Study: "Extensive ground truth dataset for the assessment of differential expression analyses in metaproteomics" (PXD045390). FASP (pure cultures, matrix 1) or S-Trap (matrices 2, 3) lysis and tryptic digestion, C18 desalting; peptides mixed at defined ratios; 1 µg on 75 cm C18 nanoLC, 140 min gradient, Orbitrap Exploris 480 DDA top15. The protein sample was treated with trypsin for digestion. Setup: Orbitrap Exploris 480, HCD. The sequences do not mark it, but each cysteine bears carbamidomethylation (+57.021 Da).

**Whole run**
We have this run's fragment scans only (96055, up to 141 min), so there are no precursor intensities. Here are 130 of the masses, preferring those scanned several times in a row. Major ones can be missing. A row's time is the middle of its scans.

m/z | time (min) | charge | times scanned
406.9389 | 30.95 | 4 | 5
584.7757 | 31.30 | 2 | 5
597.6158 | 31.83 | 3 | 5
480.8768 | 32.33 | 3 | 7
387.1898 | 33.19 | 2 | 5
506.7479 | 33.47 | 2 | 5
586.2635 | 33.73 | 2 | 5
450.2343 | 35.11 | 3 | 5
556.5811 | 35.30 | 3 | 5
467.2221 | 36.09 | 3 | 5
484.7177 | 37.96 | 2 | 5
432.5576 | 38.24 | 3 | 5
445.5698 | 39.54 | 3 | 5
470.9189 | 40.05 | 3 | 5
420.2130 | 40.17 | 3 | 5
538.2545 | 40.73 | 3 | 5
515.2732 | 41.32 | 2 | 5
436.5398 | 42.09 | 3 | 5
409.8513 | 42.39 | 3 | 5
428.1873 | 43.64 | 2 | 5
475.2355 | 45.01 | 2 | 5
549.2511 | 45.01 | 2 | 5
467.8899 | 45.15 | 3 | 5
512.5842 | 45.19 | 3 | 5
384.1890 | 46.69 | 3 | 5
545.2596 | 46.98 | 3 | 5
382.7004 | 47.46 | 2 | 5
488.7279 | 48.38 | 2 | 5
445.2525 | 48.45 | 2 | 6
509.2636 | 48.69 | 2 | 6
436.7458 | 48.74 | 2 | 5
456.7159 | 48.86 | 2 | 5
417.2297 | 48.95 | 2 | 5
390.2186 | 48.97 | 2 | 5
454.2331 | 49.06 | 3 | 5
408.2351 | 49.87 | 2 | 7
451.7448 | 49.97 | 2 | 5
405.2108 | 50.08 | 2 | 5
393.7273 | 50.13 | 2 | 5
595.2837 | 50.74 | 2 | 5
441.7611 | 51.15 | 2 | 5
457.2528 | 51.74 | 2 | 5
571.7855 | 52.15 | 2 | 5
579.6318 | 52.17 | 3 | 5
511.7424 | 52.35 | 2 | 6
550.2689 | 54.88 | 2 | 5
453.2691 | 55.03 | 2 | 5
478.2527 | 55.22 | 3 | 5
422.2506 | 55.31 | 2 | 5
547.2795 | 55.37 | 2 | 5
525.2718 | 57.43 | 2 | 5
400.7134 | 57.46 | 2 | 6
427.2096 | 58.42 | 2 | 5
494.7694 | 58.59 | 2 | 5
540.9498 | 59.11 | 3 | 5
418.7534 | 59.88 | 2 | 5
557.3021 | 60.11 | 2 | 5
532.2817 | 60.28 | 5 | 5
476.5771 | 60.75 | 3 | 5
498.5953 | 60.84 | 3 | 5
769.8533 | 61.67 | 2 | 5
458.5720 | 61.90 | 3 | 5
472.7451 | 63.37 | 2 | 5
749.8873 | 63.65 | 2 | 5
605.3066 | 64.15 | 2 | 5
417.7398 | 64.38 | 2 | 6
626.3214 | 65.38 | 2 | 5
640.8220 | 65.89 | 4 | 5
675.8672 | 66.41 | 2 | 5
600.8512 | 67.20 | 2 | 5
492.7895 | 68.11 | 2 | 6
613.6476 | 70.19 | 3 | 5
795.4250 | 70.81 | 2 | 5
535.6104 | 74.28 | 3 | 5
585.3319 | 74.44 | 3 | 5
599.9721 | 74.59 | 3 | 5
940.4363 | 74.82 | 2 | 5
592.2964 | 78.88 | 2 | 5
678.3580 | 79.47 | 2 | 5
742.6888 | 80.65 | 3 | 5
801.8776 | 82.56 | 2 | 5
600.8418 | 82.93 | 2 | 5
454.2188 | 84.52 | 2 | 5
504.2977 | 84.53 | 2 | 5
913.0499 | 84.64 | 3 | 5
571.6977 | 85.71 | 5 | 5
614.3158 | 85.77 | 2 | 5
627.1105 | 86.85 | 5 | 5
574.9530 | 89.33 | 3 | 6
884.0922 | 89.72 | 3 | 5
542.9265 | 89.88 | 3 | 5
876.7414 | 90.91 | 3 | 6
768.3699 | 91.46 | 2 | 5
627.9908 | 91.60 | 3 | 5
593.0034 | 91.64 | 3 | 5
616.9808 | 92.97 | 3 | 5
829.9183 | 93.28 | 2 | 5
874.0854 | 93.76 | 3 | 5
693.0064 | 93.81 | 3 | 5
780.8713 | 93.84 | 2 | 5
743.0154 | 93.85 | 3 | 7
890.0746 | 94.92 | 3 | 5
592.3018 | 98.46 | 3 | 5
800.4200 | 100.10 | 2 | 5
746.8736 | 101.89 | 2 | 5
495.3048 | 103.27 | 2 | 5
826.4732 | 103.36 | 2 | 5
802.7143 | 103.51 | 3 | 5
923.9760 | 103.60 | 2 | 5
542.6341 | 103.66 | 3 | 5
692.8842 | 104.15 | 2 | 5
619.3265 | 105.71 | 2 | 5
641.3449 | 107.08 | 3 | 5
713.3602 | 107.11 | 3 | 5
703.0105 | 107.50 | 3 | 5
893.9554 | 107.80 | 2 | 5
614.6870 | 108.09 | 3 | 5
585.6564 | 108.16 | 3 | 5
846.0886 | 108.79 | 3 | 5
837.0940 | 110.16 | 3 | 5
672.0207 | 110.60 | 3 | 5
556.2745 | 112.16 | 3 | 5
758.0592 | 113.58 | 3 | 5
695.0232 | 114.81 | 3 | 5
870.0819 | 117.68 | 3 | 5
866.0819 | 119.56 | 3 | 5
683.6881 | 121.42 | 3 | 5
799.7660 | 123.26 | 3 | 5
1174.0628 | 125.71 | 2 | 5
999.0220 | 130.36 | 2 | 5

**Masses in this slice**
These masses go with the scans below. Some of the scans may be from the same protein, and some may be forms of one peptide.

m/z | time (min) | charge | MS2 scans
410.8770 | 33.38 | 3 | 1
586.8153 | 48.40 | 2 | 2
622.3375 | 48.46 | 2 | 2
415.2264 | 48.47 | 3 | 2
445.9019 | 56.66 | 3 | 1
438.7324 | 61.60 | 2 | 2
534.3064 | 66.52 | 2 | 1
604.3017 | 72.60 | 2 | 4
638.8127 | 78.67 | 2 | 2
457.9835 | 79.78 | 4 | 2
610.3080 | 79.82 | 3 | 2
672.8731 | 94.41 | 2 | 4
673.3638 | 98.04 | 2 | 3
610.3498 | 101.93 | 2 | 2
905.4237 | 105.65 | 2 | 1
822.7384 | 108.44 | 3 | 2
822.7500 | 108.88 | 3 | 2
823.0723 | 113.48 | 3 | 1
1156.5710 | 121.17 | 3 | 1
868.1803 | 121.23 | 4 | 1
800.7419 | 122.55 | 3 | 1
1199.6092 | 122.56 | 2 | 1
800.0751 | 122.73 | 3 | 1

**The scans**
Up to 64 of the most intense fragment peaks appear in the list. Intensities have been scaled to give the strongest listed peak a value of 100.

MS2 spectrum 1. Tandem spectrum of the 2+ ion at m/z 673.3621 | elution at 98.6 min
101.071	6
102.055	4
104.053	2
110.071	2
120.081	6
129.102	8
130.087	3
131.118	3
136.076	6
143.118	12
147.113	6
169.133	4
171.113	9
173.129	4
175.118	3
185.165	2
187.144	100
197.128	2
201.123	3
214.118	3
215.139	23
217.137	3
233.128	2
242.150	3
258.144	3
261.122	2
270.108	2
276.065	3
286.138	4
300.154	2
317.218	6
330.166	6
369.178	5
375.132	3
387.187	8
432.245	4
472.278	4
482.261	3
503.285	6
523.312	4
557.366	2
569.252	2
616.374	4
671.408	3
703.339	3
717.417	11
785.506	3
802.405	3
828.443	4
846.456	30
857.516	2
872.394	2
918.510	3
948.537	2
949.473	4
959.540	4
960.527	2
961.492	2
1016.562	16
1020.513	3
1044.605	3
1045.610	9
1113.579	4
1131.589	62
Peak identities: 147.113 y1 | 317.218 y3 | 432.245 y4 | 503.285 y5 | 717.417 y7 | 846.456 y8 | 959.540 y9 | 1016.562 y10 | 1131.589 y11 | 215.139 b2 | 330.166 b3 | 387.187 b4 | 129.102 y1-H2O | 130.087 y1-NH3 | 828.443 y8-H2O | 1113.579 y11-H2O | 197.128 b2-H2O | 369.178 b4-H2O | 482.261 b5-H2O | 187.144 a2 | 143.118 int GI-CO | 171.113 int GI | 286.138 int IDG | 300.154 int GIE | 102.055 imm(E)
Candidate peptides:
- TIDGIETLAN[Deamidated]GIK (secure)
Protein: Cationic solute-binding component of ABC transporter (RL3052, Q1MET5, Rhizobium johnstonii)

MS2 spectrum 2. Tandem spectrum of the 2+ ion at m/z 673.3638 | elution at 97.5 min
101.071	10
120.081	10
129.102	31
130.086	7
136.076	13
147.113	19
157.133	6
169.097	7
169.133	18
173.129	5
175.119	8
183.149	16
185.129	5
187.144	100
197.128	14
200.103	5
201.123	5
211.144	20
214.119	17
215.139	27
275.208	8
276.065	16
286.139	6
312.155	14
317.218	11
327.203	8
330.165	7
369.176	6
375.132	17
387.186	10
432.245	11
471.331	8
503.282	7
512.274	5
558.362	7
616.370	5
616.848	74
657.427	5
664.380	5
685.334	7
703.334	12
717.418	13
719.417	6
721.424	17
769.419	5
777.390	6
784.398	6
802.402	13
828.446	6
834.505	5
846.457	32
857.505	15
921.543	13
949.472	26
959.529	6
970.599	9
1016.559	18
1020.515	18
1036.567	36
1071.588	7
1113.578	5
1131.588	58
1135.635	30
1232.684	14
Same precursor as scan 1. The peaks in common include that scan's y1, y3, y4, y5, y7, y8, y10 and y11.
Peak identities: 147.113 y1 | 317.218 y3 | 432.245 y4 | 503.282 y5 | 616.370 y6 | 717.418 y7 | 846.457 y8 | 1016.559 y10 | 1131.588 y11 | 215.139 b2 | 330.165 b3 | 387.186 b4 | 129.102 y1-H2O | 130.086 y1-NH3 | 828.446 y8-H2O | 1113.578 y11-H2O | 197.128 b2-H2O | 312.155 b3-H2O | 369.176 b4-H2O | 187.144 a2 | 286.139 int IDG
Candidate peptides:
- TIDGIETLAN[Deamidated]GIK (secure)
Protein: Cationic solute-binding component of ABC transporter (RL3052, Q1MET5, Rhizobium johnstonii)

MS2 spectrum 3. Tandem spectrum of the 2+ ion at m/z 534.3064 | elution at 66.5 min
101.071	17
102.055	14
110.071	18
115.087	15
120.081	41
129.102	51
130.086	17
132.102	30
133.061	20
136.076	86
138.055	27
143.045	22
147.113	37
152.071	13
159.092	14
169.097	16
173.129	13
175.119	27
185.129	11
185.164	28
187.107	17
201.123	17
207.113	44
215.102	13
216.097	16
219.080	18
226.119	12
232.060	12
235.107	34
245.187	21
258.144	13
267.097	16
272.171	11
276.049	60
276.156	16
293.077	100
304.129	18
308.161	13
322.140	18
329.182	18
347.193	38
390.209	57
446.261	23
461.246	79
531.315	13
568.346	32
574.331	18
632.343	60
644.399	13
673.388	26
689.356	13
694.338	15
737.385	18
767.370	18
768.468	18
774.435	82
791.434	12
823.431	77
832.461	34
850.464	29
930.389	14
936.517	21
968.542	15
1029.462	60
Peak identities: 132.102 y1 | 245.187 y2 | 968.542 y9 | 215.102 b2 | 823.431 b8 | 936.517 b9 | 187.107 a2 | 101.071 imm(Q)
Candidate peptides:
- VDQKPSPALL (probable)
Protein: Uncharacterized protein (RL1882, Q1MI34, Rhizobium johnstonii)
Probably mixed in: VSVDHGTAFDIAGTGR, 3+, precursor 534.93. Ions: 175.119 y1 | 390.209 y4 | 461.246 y5 | 574.331 y6 | 689.356 y7 | 767.370 b8 | 1029.462 b10

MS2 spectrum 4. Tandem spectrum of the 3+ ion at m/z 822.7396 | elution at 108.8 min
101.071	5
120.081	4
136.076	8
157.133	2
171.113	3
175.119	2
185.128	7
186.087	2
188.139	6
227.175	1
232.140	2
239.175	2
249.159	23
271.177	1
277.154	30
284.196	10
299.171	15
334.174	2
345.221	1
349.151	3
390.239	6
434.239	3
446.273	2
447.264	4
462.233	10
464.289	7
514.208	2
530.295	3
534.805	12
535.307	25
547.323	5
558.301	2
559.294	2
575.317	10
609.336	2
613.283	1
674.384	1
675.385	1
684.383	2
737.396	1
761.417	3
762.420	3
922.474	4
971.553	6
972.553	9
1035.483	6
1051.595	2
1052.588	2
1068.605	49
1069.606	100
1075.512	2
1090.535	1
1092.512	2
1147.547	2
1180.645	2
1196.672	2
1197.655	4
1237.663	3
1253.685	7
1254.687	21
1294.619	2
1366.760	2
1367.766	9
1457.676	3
Peak identities: 175.119 y1 | 1090.535 y9 | 1147.547 y10 | 1294.619 y11 | 1457.676 y12 | 1035.483 y18^2 | 185.128 b2 | 284.196 b3 | 157.133 a2 | 120.081 imm(F) | 136.076 imm(Y)
Candidate peptides:
- LAVLPDETAVYFGHEYTLSNAR (probable)
Protein: Hydroxyacylglutathione hydrolase (gloB, Q1MB56, Rhizobium johnstonii)
Probably mixed in: YIIGQPPLSVETLGR, 2+, precursor 821.96. Ions: 232.140 y2 | 277.154 b2 | 345.221 y3 | 390.239 b3 | 446.273 y4 | 575.317 b5 | 674.384 y6 | 761.417 y7 | 971.553 y9 | 1068.605 b10 | 1197.655 b11 | 1253.685 y12 | 1366.760 y13

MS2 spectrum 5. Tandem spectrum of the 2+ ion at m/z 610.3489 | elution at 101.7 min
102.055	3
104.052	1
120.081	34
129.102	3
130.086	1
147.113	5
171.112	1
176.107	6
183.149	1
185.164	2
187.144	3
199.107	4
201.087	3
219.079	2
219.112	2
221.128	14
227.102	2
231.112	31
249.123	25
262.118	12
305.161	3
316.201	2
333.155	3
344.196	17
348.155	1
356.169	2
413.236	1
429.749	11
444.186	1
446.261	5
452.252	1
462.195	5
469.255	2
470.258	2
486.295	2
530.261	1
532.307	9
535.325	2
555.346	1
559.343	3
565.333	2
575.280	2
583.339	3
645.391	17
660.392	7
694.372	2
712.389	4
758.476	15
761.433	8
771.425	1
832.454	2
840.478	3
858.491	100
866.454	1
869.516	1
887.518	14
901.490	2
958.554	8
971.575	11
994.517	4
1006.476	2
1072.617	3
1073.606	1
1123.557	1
Peak identities: 147.113 y1 | 446.261 y4 | 559.343 y5 | 660.392 y6 | 761.433 y7 | 858.491 y8 | 429.749 y8^2 | 971.575 y9 | 486.295 y9^2 | 1072.617 y10 | 249.123 b2 | 129.102 y1-H2O | 130.086 y1-NH3 | 840.478 y8-H2O | 231.112 b2-H2O | 344.196 b3-H2O | 221.128 a2 | 171.112 int LG | 199.107 int PT | 413.236 int TIPT | 470.258 int PTTLG | 102.055 imm(E) | 120.081 imm(F)
Candidate peptides:
- FTIPTTLGLEK (secure)
Protein: Hydroxyacylglutathione hydrolase (gloB, Q1MB56, Rhizobium johnstonii)
Probably mixed in: GGFAEILTGGGLK, 2+, precursor 610.34. Ions: 262.118 b3 | 333.155 b4 | 462.195 b5 | 532.307 y6 | 575.280 b6 | 645.391 y7 | 758.476 y8 | 887.518 y9 | 958.554 y10

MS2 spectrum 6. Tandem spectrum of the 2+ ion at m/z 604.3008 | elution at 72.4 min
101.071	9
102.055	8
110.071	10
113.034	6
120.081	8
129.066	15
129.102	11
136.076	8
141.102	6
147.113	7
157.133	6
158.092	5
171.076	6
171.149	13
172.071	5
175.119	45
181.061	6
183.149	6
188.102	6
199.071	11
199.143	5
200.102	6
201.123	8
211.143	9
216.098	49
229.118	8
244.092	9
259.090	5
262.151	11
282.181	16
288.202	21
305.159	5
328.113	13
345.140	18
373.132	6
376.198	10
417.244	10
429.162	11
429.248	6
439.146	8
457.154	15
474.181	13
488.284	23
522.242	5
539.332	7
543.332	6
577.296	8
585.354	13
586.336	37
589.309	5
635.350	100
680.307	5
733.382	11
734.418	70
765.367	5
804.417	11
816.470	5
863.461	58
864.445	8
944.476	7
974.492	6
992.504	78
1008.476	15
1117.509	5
Peak identities: 175.119 y1 | 288.202 y2 | 417.244 y3 | 488.284 y4 | 635.350 y5 | 734.418 y6 | 863.461 y7 | 992.504 y8 | 216.098 b2 | 345.140 b3 | 474.181 b4 | 158.092 y1-NH3 | 974.492 y8-H2O | 199.071 b2-NH3 | 328.113 b3-NH3 | 457.154 b4-NH3 | 188.102 a2 | 201.123 int EV-CO | 229.118 int EV | 244.092 int NE | 259.090 int EE | 373.132 int NEE | 102.055 imm(E) | 120.081 imm(F)
Candidate peptides:
- TNEEVFAEIR (secure)
Protein: Hydroxyacylglutathione hydrolase (gloB, Q1MB56, Rhizobium johnstonii)

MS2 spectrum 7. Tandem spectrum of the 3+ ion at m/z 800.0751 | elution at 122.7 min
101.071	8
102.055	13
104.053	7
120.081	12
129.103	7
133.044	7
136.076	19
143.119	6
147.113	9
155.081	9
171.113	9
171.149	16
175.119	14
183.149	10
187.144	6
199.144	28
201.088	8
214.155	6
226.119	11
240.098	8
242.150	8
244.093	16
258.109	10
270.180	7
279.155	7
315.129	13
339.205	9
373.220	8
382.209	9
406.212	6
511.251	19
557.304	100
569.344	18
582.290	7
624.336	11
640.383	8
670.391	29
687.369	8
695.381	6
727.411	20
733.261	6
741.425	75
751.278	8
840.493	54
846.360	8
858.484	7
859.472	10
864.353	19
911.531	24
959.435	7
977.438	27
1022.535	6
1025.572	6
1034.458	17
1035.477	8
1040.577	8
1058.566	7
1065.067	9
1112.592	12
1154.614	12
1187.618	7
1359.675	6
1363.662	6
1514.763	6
Peak identities: 175.119 y1 | 557.304 y5 | 279.155 y5^2 | 670.391 y6 | 741.425 y7 | 840.493 y8 | 911.531 y9 | 1040.577 y10 | 1154.614 y11 | 258.109 b2 | 751.278 b6 | 864.353 b7 | 977.438 b8 | 1034.458 b9 | 240.098 b2-H2O | 733.261 b6-H2O | 959.435 b8-H2O | 102.055 a1 | 143.119 int IG-CO | 155.081 int GP | 171.113 int IG | 201.088 int EA | 242.150 int AVA | 244.093 int NE | 315.129 int NEA | 339.205 int AIPG | 382.209 int GPIN | 624.336 int PINEAV | 101.071 imm(Q) | 120.081 imm(F) | 133.044 imm(C(cam))
Candidate peptides:
- EQFGCEIIGPINEAVAIPGLDR (secure)
Protein: Hydroxyacylglutathione hydrolase (gloB, Q1MB56, Rhizobium johnstonii)

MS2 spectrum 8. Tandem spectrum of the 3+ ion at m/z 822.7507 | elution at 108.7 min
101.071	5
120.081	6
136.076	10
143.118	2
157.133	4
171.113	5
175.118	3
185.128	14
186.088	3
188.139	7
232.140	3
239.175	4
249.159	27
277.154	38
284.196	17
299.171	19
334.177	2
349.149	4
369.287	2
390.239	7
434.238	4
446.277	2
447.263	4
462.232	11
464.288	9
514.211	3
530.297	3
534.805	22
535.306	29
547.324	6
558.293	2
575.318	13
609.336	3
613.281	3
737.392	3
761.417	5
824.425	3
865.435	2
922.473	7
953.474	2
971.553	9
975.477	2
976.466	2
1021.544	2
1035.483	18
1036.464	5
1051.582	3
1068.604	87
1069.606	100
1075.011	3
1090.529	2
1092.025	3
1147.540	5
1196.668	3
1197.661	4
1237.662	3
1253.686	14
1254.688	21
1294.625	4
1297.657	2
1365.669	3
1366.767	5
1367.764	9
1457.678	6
Same precursor as scan 4 and at about the same time. Shared peaks include that scan's b2, b3, y1, y9, y10, y11, y12 and y18^2.
Peak identities: 175.118 y1 | 824.425 y7 | 953.474 y8 | 1090.529 y9 | 1147.540 y10 | 1294.625 y11 | 1457.678 y12 | 1035.483 y18^2 | 1092.025 y19^2 | 185.128 b2 | 284.196 b3 | 157.133 a2 | 120.081 imm(F) | 136.076 imm(Y)
Candidate peptides:
- LAVLPDETAVYFGHEYTLSNAR (probable)
Protein: Hydroxyacylglutathione hydrolase (gloB, Q1MB56, Rhizobium johnstonii)
Probably mixed in: YIIGQPPLSVETLGR, 2+, precursor 821.96. Ions: 232.140 y2 | 277.154 b2 | 390.239 b3 | 575.318 b5 | 761.417 y7 | 971.553 y9 | 1068.604 b10 | 1196.668 y11 | 1253.686 y12 | 1366.767 y13

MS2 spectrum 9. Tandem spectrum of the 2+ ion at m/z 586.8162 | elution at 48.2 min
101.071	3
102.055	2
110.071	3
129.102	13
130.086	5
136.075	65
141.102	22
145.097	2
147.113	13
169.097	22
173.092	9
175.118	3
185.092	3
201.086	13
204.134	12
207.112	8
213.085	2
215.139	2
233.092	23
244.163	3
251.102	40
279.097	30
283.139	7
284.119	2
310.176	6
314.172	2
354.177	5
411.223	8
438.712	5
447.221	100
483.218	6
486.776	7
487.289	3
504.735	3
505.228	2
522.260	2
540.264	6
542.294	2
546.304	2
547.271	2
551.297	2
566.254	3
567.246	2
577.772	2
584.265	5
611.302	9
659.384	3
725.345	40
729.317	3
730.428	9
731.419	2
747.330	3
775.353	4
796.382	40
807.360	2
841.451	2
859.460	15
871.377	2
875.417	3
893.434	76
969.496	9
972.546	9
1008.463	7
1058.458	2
Peak identities: 147.113 y1 | 204.134 y2 | 546.304 y5 | 659.384 y6 | 730.428 y7 | 859.460 y8 | 972.546 y9 | 486.776 y9^2 | 551.297 y10^2 | 201.086 b2 | 314.172 b3 | 969.496 b9 | 129.102 y1-H2O | 130.086 y1-NH3 | 841.451 y8-H2O | 542.294 y10-H2O^2 | 173.092 a2 | 102.055 imm(E)
Candidate peptides:
- AEIEALRADGK (secure)
Protein: Hydroxyacylglutathione hydrolase (gloB, Q1MB56, Rhizobium johnstonii)

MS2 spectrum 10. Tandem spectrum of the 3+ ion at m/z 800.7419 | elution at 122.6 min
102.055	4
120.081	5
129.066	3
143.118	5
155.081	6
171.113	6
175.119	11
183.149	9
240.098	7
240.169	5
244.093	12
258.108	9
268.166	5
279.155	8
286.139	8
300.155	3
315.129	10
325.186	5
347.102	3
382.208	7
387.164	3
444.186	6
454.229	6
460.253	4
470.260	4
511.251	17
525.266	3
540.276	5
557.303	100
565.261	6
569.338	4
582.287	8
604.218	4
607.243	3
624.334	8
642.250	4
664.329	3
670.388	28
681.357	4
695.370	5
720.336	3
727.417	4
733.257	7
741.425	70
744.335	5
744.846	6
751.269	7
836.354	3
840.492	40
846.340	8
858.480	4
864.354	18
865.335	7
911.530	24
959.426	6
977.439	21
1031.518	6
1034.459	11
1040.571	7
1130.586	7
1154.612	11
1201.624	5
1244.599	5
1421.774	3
Peak identities: 175.119 y1 | 460.253 y4 | 557.303 y5 | 279.155 y5^2 | 670.388 y6 | 741.425 y7 | 840.492 y8 | 911.530 y9 | 1040.571 y10 | 1154.612 y11 | 1421.774 y14 | 258.108 b2 | 751.269 b6 | 864.354 b7 | 977.439 b8 | 1034.459 b9 | 1244.599 b11 | 540.276 y5-NH3 | 240.098 b2-H2O | 387.164 b3-H2O | 444.186 b4-H2O | 604.218 b5-H2O | 733.257 b6-H2O | 846.340 b7-H2O | 959.426 b8-H2O | 102.055 a1 | 836.354 a7 | 143.118 int IG-CO | 155.081 int GP | 171.113 int IG | 244.093 int NE | 268.166 int IGP | 286.139 int GLD | 300.155 int EAV | 315.129 int NEA | 325.186 int PIN | 347.102 int GCE | 382.208 int GPIN | 454.229 int PINE | 525.266 int PINEA | 624.334 int PINEAV | 120.081 imm(F)
Candidate peptides:
- EQFGCEIIGPINEAVAIPGLDR via the M+2 peak (secure)
Protein: Hydroxyacylglutathione hydrolase (gloB, Q1MB56, Rhizobium johnstonii)

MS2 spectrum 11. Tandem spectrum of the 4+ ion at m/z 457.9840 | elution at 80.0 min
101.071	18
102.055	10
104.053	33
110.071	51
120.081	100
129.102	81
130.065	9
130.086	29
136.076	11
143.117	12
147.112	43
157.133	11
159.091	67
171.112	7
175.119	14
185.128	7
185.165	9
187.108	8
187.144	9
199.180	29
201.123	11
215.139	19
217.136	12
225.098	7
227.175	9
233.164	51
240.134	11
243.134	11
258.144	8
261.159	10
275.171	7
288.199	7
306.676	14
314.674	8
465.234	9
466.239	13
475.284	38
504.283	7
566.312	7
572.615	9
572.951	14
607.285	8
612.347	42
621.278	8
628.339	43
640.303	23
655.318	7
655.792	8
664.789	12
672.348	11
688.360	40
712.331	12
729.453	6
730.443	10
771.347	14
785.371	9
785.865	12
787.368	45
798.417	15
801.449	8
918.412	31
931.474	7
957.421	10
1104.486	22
Peak identities: 147.112 y1 | 275.171 y2 | 475.284 y4 | 612.347 y5 | 306.676 y5^2 | 798.417 y6 | 465.234 y7^2 | 572.615 y14^3 | 261.159 b2 | 129.102 y1-H2O | 130.086 y1-NH3 | 258.144 y2-NH3 | 712.331 b12-H2O^2 | 233.164 a2 | 201.123 int SL | 225.098 int HS | 240.134 int PAA | 466.239 int HSLQ | 101.071 imm(Q) | 102.055 imm(E) | 104.053 imm(M) | 110.071 imm(H) | 120.081 imm(F) | 159.091 imm(W) | 572.951 y14^3 M+1
Candidate peptides:
- LFERPAADMWHSLQK (secure)
Protein: Hydroxyacylglutathione hydrolase (gloB, Q1MB56, Rhizobium johnstonii)

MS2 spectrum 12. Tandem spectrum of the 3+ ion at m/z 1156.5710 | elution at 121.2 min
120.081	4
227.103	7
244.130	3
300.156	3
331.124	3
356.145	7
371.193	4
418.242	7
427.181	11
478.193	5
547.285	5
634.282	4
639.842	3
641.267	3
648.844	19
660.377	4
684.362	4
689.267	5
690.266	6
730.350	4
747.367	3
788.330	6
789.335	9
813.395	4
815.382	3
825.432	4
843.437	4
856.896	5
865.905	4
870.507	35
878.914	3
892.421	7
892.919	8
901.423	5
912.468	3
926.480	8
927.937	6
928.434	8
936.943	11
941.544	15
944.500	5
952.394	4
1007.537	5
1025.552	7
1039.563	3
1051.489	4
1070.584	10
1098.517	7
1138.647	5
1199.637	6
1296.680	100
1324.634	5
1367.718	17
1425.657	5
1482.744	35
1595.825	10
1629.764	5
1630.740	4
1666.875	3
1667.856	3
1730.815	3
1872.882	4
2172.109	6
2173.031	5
Peak identities: 418.242 y4 | 547.285 y5 | 660.377 y6 | 870.507 y8 | 941.544 y9 | 1070.584 y10 | 1199.637 y11 | 1296.680 y12 | 648.844 y12^2 | 1367.718 y13 | 684.362 y13^2 | 1482.744 y14 | 1595.825 y15 | 1666.875 y16 | 331.124 b3 | 478.193 b4 | 634.282 b6 | 747.367 b7 | 1098.517 b10 | 1324.634 b12 | 1425.657 b13 | 1629.764 b15 | 815.382 b15^2 | 1730.815 b16 | 865.905 b16^2 | 901.423 b17^2 | 1872.882 b18 | 936.943 b18^2 | 639.842 y12-H2O^2 | 825.432 y16-NH3^2 | 730.350 b7-NH3 | 856.896 b16-H2O^2 | 892.421 b17-H2O^2 | 892.919 b17-NH3^2 | 927.937 b18-H2O^2 | 928.434 b18-NH3^2 | 227.103 int PE | 244.130 int TAA | 300.156 int AID | 356.145 int PEE | 371.193 int AAID | 427.181 int APEE | 120.081 imm(F)
Candidate peptides:
- TDNFGVLVHDPETGFTAAIDAPEEAPILEAATR (secure)
Protein: Hydroxyacylglutathione hydrolase (gloB, Q1MB56, Rhizobium johnstonii)

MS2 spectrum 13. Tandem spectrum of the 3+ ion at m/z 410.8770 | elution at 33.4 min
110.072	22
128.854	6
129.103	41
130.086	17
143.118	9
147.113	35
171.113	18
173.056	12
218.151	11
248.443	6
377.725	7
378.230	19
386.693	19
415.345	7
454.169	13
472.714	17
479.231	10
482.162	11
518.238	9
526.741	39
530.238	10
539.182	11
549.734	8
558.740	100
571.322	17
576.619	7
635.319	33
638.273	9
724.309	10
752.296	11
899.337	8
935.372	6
Peak identities: no assignments
Candidate peptides: not identified

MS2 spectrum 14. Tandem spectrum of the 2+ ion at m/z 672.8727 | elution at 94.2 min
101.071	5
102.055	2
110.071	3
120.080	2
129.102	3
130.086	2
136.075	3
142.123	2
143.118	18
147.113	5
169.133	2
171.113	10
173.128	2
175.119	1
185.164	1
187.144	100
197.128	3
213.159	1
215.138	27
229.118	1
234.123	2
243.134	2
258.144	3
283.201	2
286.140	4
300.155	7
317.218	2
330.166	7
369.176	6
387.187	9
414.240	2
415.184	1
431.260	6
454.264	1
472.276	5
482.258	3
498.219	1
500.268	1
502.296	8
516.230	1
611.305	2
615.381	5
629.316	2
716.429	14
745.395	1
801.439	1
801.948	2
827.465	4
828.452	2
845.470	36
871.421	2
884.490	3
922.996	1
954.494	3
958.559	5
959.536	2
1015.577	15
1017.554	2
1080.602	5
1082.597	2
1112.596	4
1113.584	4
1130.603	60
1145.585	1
Against scan 1, this peptide measures about 0.98 Da lighter. The peaks in common include that scan's b2, b3, b4, y1 and y3. Moved by the same mass: scan 1's y4 to 431.260, y5 to 502.296, y7 to 716.429, y8 to 845.470, y9 to 958.559.
Peak identities: 147.113 y1 | 317.218 y3 | 431.260 y4 | 502.296 y5 | 615.381 y6 | 716.429 y7 | 845.470 y8 | 958.559 y9 | 1015.577 y10 | 1130.603 y11 | 215.138 b2 | 330.166 b3 | 387.187 b4 | 500.268 b5 | 629.316 b6 | 129.102 y1-H2O | 130.086 y1-NH3 | 827.465 y8-H2O | 828.452 y8-NH3 | 1112.596 y11-H2O | 1113.584 y11-NH3 | 197.128 b2-H2O | 369.176 b4-H2O | 482.258 b5-H2O | 611.305 b6-H2O | 187.144 a2 | 472.276 a5 | 143.118 int GI-CO | 171.113 int GI | 229.118 int ID | 243.134 int IE | 286.140 int IDG | 300.155 int GIE | 415.184 int DGIE | 102.055 imm(E)
Candidate peptides:
- TIDGIETLANGIK (secure)
Protein: Cationic solute-binding component of ABC transporter (RL3052, Q1MET5, Rhizobium johnstonii)

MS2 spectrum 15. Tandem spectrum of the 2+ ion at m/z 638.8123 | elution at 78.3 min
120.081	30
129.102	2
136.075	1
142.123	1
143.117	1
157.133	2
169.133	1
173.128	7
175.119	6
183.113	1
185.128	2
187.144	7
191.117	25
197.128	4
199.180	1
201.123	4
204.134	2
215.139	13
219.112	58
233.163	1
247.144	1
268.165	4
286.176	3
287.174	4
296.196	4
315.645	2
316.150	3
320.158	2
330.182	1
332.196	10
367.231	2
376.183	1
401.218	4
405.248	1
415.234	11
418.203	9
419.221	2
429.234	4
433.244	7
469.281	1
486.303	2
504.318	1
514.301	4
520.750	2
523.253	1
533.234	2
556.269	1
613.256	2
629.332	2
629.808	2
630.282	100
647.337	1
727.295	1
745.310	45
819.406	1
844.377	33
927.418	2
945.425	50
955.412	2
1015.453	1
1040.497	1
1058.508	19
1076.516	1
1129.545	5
Peak identities: 175.119 y1 | 418.203 y3 | 533.234 y4 | 630.282 y5 | 315.645 y5^2 | 745.310 y6 | 844.377 y7 | 945.425 y8 | 1058.508 y9 | 1129.545 y10 | 219.112 b2 | 332.196 b3 | 433.244 b4 | 647.337 b6 | 613.256 y5-NH3 | 727.295 y6-H2O | 927.418 y8-H2O | 1040.497 y9-H2O | 520.750 y9-H2O^2 | 556.269 y10-H2O^2 | 415.234 b4-H2O | 514.301 b5-H2O | 629.332 b6-H2O | 191.117 a2 | 405.248 a4 | 629.808 prec-H2O^2 | 157.133 int AL-CO | 173.128 int TV-CO | 183.113 int TV-H2O | 185.128 int AL | 187.144 int LT-CO | 197.128 int LT-H2O | 201.123 int TV | 215.139 int LT | 268.165 int ALT-H2O | 286.176 int ALT | 316.150 int TVD | 429.234 int LTVD | 120.081 imm(F)
Candidate peptides:
- FALTVDPDNER (secure)
Protein: Hydroxyacylglutathione hydrolase (gloB, Q1MB56, Rhizobium johnstonii)

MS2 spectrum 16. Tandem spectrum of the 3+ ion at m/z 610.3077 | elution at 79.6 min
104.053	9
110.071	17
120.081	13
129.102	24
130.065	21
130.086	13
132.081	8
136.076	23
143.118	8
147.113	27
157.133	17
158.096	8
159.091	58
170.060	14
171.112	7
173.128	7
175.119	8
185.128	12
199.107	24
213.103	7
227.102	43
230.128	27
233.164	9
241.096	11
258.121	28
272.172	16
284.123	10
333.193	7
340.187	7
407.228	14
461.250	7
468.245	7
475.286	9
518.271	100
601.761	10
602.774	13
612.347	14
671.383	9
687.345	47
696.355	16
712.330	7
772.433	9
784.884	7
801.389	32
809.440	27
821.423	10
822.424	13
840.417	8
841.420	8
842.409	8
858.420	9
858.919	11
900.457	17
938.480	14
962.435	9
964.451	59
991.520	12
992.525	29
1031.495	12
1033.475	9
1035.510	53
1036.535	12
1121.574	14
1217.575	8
The same neutral mass as scan 11, in a different charge state and at about the same time. Shared peaks include that scan's y1, y4 and y5.
Peak identities: 147.113 y1 | 475.286 y4 | 612.347 y5 | 784.884 y13^2 | 858.420 y14^2 | 900.457 b8 | 1031.495 b9 | 1217.575 b10 | 129.102 y1-H2O | 130.086 y1-NH3 | 712.330 b12-H2O^2 | 233.164 a2 | 104.053 imm(M) | 110.071 imm(H) | 120.081 imm(F) | 159.091 imm(W) | 858.919 y14^2 M+1
Candidate peptides:
- LFERPAADMWHSLQK (secure)
Protein: Hydroxyacylglutathione hydrolase (gloB, Q1MB56, Rhizobium johnstonii)
Probably mixed in: WAYNPEGAWK, 2+, precursor 611.29. Ions: 258.121 b2 | 333.193 y2 | 461.250 y4 | 687.345 y6 | 801.389 y7 | 964.451 y8

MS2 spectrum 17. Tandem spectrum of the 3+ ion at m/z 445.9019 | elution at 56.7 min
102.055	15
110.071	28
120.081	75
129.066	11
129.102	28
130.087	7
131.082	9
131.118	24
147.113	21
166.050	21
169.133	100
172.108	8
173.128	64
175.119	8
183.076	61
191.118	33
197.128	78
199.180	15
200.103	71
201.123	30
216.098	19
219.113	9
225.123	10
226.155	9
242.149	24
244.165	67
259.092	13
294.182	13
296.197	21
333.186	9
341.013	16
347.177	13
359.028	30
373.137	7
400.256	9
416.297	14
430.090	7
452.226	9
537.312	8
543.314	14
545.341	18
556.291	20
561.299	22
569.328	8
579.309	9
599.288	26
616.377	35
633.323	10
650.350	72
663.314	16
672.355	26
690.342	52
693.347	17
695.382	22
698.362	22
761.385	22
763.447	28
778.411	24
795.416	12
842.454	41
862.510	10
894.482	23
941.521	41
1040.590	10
Relative to scan 6, this peptide measures about 128.10 Da heavier. Recurring here: scan 6's b2. Shifted by that mass: that scan's y2 to 416.297 (y3 here), y3 to 545.341 (y4 here), y4 to 616.377 (y5 here), y5 to 763.447 (y6 here), y6 to 862.510 (y7 here).
Peak identities: 147.113 y1 | 416.297 y3 | 545.341 y4 | 616.377 y5 | 763.447 y6 | 862.510 y7 | 216.098 b2 | 129.102 y1-H2O | 130.087 y1-NH3 | 102.055 imm(E) | 120.081 imm(F)
Candidate peptides:
- TNEEVFAEIRK (probable)
Protein: Hydroxyacylglutathione hydrolase (gloB, Q1MB56, Rhizobium johnstonii)
Probably mixed in: AQPVVFSAHGVPK, 3+, precursor 446.25. Ions: 200.103 b2 | 244.165 y2 | 400.256 y4 | 537.312 y5 | 695.382 y7 | 842.454 y8 | 941.521 y9 | 1040.590 y10

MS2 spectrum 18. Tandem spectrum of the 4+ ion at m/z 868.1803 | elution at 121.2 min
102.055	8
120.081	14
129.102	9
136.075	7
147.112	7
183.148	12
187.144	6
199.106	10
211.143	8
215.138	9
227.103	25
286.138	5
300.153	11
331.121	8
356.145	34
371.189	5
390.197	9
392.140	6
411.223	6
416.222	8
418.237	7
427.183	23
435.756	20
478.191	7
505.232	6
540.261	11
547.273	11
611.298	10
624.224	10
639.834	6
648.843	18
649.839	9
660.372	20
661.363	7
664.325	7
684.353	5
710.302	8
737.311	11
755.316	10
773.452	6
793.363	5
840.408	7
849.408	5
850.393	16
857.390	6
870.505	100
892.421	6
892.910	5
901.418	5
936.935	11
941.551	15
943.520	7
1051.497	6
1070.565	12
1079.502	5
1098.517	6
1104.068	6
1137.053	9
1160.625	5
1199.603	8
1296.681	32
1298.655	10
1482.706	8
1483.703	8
Peak identities: 418.237 y4 | 547.273 y5 | 660.372 y6 | 773.452 y7 | 870.505 y8 | 435.756 y8^2 | 941.551 y9 | 1070.565 y10 | 1199.603 y11 | 1296.681 y12 | 648.843 y12^2 | 684.353 y13^2 | 1137.053 y22^2 | 331.121 b3 | 478.191 b4 | 1098.517 b10 | 1482.706 b14 | 901.418 b17^2 | 936.935 b18^2 | 639.834 y12-H2O^2 | 857.390 b16-NH3^2 | 892.421 b17-H2O^2 | 892.910 b17-NH3^2 | 183.148 int PI-CO | 199.106 int PE-CO | 211.143 int PI | 227.103 int PE | 300.153 int AID | 356.145 int PEE | 371.189 int AAID | 411.223 int EAPI | 427.183 int APEE | 102.055 imm(E) | 120.081 imm(F) | 1483.703 b14 M+1
Candidate peptides:
- TDNFGVLVHDPETGFTAAIDAPEEAPILEAATR via the M+2 peak (secure)
Protein: Hydroxyacylglutathione hydrolase (gloB, Q1MB56, Rhizobium johnstonii)

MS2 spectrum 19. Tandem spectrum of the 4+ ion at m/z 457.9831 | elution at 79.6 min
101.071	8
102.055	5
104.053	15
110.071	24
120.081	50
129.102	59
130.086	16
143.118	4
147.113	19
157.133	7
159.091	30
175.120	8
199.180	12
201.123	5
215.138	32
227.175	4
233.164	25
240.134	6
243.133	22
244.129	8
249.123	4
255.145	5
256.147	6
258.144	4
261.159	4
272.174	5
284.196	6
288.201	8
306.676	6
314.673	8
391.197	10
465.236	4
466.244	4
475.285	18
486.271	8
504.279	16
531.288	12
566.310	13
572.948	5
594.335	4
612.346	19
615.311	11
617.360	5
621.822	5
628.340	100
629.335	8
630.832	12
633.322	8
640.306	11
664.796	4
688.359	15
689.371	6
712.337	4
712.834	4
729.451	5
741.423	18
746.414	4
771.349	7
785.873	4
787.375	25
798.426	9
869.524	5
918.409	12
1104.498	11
Same neutral mass as scan 16, at another charge and at about the same time. The peaks in common include scan 16's y1, y4 and y5.
Peak identities: 147.113 y1 | 475.285 y4 | 612.346 y5 | 306.676 y5^2 | 798.426 y6 | 465.236 y7^2 | 261.159 b2 | 129.102 y1-H2O | 130.086 y1-NH3 | 258.144 y2-NH3 | 594.335 y5-H2O | 391.197 y6-NH3^2 | 712.337 b12-H2O^2 | 233.164 a2 | 240.134 int PAA | 466.244 int HSLQ | 101.071 imm(Q) | 102.055 imm(E) | 104.053 imm(M) | 110.071 imm(H) | 120.081 imm(F) | 159.091 imm(W) | 712.834 b12-H2O^2 M+1
Candidate peptides:
- LFERPAADMWHSLQK (probable)
Protein: Hydroxyacylglutathione hydrolase (gloB, Q1MB56, Rhizobium johnstonii)
Probably mixed in: IEFDKLPGGELR, 3+, precursor 458.58. Ions: 175.120 y1 | 243.133 b2 | 288.201 y2 | 531.288 y5 | 628.340 y6 | 633.322 b5 | 741.423 y7 | 869.524 y8

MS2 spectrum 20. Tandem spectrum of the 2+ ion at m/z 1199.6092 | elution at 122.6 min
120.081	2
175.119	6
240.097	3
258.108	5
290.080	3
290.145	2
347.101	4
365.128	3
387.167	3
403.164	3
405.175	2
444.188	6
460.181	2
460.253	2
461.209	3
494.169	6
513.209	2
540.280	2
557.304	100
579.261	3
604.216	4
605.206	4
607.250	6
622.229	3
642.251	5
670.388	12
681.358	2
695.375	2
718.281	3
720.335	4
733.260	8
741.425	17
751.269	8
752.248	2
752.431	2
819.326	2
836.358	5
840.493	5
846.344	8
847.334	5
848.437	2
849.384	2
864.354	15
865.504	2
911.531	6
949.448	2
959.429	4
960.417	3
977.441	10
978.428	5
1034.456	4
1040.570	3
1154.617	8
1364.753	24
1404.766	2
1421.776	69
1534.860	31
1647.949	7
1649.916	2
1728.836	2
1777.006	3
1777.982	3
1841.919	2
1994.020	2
Same neutral mass as scan 7, at another charge and at about the same time. Recurring here: that scan's y1, y5, y6, y7, y8, y9, y10 and y11.
Peak identities: 175.119 y1 | 290.145 y2 | 460.253 y4 | 557.304 y5 | 670.388 y6 | 741.425 y7 | 840.493 y8 | 911.531 y9 | 1040.570 y10 | 1154.617 y11 | 1364.753 y13 | 1421.776 y14 | 1534.860 y15 | 1647.949 y16 | 1994.020 y19 | 258.108 b2 | 405.175 b3 | 622.229 b5 | 751.269 b6 | 864.354 b7 | 977.441 b8 | 1034.456 b9 | 1728.836 b16 | 1841.919 b17 | 540.280 y5-NH3 | 240.097 b2-H2O | 387.167 b3-H2O | 444.188 b4-H2O | 604.216 b5-H2O | 605.206 b5-NH3 | 733.260 b6-H2O | 846.344 b7-H2O | 847.334 b7-NH3 | 959.429 b8-H2O | 960.417 b8-NH3 | 836.358 a7 | 949.448 a8 | 290.080 int CE | 347.101 int GCE | 365.128 int FGC | 403.164 int CEI | 494.169 int FGCE | 120.081 imm(F)
Candidate peptides:
- EQFGCEIIGPINEAVAIPGLDR (secure)
Protein: Hydroxyacylglutathione hydrolase (gloB, Q1MB56, Rhizobium johnstonii)

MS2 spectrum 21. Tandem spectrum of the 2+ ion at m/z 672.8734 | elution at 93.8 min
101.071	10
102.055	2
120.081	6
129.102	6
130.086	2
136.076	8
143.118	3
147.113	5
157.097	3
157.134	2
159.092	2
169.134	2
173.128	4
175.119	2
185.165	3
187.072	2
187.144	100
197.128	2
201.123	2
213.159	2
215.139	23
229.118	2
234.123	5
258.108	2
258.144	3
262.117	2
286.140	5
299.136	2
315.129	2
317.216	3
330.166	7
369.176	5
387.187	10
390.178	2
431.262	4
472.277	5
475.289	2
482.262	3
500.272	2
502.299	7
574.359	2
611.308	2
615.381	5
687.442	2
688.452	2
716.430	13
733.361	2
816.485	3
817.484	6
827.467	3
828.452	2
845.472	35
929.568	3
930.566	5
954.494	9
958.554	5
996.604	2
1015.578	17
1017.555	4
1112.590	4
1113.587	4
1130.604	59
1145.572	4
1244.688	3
Same precursor as scan 14 and at about the same time. Recurring here: that scan's y4, y5, y6, y7, y8, y9, y10 and y11.
Peak identities: 147.113 y1 | 317.216 y3 | 431.262 y4 | 502.299 y5 | 615.381 y6 | 716.430 y7 | 845.472 y8 | 958.554 y9 | 1015.578 y10 | 1130.604 y11 | 215.139 b2 | 330.166 b3 | 387.187 b4 | 500.272 b5 | 129.102 y1-H2O | 130.086 y1-NH3 | 827.467 y8-H2O | 828.452 y8-NH3 | 1112.590 y11-H2O | 1113.587 y11-NH3 | 197.128 b2-H2O | 369.176 b4-H2O | 482.262 b5-H2O | 611.308 b6-H2O | 187.144 a2 | 472.277 a5 | 201.123 int ID-CO | 229.118 int ID | 102.055 imm(E)
Candidate peptides:
- TIDGIETLANGIK (secure)
Protein: Cationic solute-binding component of ABC transporter (RL3052, Q1MET5, Rhizobium johnstonii)
Probably mixed in: VGEQLELVNLTK, 2+, precursor 671.88. Ions: 157.097 b2 | 286.140 b3 | 475.289 y4 | 574.359 y5 | 687.442 y6 | 816.485 y7 | 929.568 y8

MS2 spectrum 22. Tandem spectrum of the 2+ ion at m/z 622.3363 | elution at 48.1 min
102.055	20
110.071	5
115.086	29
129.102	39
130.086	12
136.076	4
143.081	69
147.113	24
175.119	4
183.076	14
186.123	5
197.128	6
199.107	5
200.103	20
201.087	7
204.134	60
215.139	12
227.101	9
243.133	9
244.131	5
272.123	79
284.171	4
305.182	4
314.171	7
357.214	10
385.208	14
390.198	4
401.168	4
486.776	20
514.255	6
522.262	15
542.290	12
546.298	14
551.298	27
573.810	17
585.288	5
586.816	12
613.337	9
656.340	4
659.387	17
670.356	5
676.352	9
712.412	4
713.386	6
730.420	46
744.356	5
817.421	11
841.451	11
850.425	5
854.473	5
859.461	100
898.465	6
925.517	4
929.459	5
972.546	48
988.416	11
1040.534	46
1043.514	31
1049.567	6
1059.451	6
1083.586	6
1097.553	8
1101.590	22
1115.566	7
Compared with scan 9, this peptide measures about 71.04 Da heavier. Recurring here: scan 9's y2, y5, y6, y7, y8, y9, y9^2 and y10^2. Shifted by that mass: scan 9's b2 to 272.123 (b3 here), b3 to 385.208 (b4 here), b9 to 1040.534 (b10 here).
Peak identities: 147.113 y1 | 204.134 y2 | 390.198 y4 | 546.298 y5 | 659.387 y6 | 730.420 y7 | 859.461 y8 | 972.546 y9 | 486.776 y9^2 | 1101.590 y10 | 551.298 y10^2 | 586.816 y11^2 | 143.081 b2 | 272.123 b3 | 385.208 b4 | 514.255 b5 | 585.288 b6 | 854.473 b8 | 925.517 b9 | 1040.534 b10 | 1097.553 b11 | 129.102 y1-H2O | 130.086 y1-NH3 | 186.123 y2-H2O | 712.412 y7-H2O | 841.451 y8-H2O | 1083.586 y10-H2O | 542.290 y10-H2O^2 | 115.086 a2 | 244.131 a3 | 357.214 a4 | 183.076 int AE-H2O | 201.087 int AE | 215.139 int EI-CO | 243.133 int EI | 314.171 int AEI | 102.055 imm(E)
Candidate peptides:
- AAEIEALRADGK (secure)
Protein: Hydroxyacylglutathione hydrolase (gloB, Q1MB56, Rhizobium johnstonii)

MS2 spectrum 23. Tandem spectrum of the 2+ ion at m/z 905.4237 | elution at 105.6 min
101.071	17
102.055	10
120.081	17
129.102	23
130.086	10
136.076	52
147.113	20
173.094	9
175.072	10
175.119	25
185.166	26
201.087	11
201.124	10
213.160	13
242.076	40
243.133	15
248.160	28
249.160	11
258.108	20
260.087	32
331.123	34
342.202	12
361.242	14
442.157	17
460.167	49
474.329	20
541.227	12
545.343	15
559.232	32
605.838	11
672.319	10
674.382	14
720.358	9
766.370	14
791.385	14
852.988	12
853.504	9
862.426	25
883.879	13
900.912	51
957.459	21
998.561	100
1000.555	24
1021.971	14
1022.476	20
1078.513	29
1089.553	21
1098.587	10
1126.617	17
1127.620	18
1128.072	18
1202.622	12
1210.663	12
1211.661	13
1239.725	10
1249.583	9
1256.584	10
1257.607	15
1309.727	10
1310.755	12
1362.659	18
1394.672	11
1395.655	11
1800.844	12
Peak identities: no assignments
Candidate peptides: none found

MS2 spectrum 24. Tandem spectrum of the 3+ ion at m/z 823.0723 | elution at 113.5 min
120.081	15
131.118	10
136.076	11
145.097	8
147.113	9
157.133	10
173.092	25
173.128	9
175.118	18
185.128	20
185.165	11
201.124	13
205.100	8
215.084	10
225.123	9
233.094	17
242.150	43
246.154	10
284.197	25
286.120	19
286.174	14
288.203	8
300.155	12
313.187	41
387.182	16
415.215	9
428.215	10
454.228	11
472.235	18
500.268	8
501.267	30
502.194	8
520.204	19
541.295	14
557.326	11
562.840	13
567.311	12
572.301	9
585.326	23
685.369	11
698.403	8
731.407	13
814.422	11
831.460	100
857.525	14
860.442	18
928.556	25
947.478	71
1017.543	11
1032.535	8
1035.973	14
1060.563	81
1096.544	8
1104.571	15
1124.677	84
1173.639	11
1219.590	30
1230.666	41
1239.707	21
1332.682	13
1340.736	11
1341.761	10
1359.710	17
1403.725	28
Peak identities: no assignments
Candidate peptides: no confident match

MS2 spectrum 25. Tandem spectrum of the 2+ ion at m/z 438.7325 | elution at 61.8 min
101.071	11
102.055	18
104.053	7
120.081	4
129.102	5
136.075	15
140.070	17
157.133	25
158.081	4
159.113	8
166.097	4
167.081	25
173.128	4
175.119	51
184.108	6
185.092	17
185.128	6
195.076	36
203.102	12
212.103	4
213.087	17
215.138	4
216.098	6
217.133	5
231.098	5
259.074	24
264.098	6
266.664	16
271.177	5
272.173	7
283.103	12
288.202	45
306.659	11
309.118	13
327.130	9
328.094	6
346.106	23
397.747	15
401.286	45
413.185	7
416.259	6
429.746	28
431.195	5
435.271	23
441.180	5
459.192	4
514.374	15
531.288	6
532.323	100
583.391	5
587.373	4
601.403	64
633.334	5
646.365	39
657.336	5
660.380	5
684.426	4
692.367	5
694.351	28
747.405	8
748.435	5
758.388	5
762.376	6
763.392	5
Peak identities: 175.119 y1 | 288.202 y2 | 435.271 y3 | 532.323 y4 | 266.664 y4^2 | 646.365 y5 | 231.098 b2 | 271.177 y2-NH3 | 213.087 b2-H2O | 327.130 b3-H2O | 102.055 a1 | 203.102 a2 | 120.081 imm(F)
Candidate peptides:
- ETNPFLR (secure)
Protein: Hydroxyacylglutathione hydrolase (gloB, Q1MB56, Rhizobium johnstonii)

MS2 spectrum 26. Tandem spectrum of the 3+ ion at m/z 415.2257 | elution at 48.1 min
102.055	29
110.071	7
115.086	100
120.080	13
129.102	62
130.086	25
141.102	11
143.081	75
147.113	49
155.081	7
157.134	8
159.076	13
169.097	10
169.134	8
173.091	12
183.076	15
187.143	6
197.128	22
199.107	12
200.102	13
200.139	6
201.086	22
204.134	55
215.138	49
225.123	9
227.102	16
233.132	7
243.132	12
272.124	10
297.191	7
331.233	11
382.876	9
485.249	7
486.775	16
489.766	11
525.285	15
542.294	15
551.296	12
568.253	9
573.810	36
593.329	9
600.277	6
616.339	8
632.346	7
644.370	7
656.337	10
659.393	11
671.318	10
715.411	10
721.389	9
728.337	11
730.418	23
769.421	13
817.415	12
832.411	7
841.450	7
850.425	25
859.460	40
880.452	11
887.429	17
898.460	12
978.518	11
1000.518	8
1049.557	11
The same neutral mass as scan 22, at another charge and at about the same time. The peaks in common include scan 22's b2, b3, y1, y2, y7, y8, y9^2 and y10^2.
Peak identities: 147.113 y1 | 204.134 y2 | 730.418 y7 | 859.460 y8 | 486.775 y9^2 | 551.296 y10^2 | 143.081 b2 | 272.124 b3 | 129.102 y1-H2O | 130.086 y1-NH3 | 841.450 y8-H2O | 542.294 y10-H2O^2 | 115.086 a2 | 102.055 imm(E)
Candidate peptides:
- AAEIEALRADGK (secure)
Protein: Hydroxyacylglutathione hydrolase (gloB, Q1MB56, Rhizobium johnstonii)
Probably mixed in: VPAKEQFDAIK, 3+, precursor 415.90. Ions: 197.128 b2 | 331.233 y3 | 593.329 y5 | 721.389 y6 | 850.425 y7 | 978.518 y8 | 1049.557 y9

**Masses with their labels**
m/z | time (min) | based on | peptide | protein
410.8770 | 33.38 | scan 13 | unlabelled | -
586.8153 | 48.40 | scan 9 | AEIEALRADGK | gloB
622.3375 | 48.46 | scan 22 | AAEIEALRADGK | gloB
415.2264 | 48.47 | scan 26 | AAEIEALRADGK | gloB
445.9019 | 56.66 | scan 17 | TNEEVFAEIRK | gloB
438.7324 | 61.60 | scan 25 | ETNPFLR | gloB
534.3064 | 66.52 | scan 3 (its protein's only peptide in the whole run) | VDQKPSPALL | Uncharacterized protein (Q1MI34) (rests on one peptide)
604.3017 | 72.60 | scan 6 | TNEEVFAEIR | gloB
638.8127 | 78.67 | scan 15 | FALTVDPDNER | gloB
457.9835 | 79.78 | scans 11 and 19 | LFERPAADMWHSLQK | gloB
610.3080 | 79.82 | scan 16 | LFERPAADMWHSLQK | gloB
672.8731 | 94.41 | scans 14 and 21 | TIDGIETLANGIK | Cationic solute-binding component of ABC transporter (Q1MET5)
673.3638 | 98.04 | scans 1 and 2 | TIDGIETLAN[Deamidated]GIK | Cationic solute-binding component of ABC transporter (Q1MET5)
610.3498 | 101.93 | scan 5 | FTIPTTLGLEK | gloB
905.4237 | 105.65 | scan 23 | unlabelled | -
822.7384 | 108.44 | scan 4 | LAVLPDETAVYFGHEYTLSNAR | gloB
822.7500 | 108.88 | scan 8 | LAVLPDETAVYFGHEYTLSNAR | gloB
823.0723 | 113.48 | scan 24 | unlabelled | -
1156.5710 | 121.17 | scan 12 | TDNFGVLVHDPETGFTAAIDAPEEAPILEAATR | gloB
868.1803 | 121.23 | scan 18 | TDNFGVLVHDPETGFTAAIDAPEEAPILEAATR via the M+2 peak | gloB
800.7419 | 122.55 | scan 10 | EQFGCEIIGPINEAVAIPGLDR via the M+2 peak | gloB
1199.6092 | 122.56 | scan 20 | EQFGCEIIGPINEAVAIPGLDR | gloB
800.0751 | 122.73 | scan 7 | EQFGCEIIGPINEAVAIPGLDR | gloB

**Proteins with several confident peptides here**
- Scans 4, 5, 6, 7, 8, 9, 10, 11, 12, 15, 16, 17, 18, 19, 20, 22, 25 and 26: 11 peptides of Hydroxyacylglutathione hydrolase (gloB, Q1MB56, Rhizobium johnstonii). These scans cover residues 13-45, 71-92, 144-191, 196-225 and 241-251 of its 256 residues.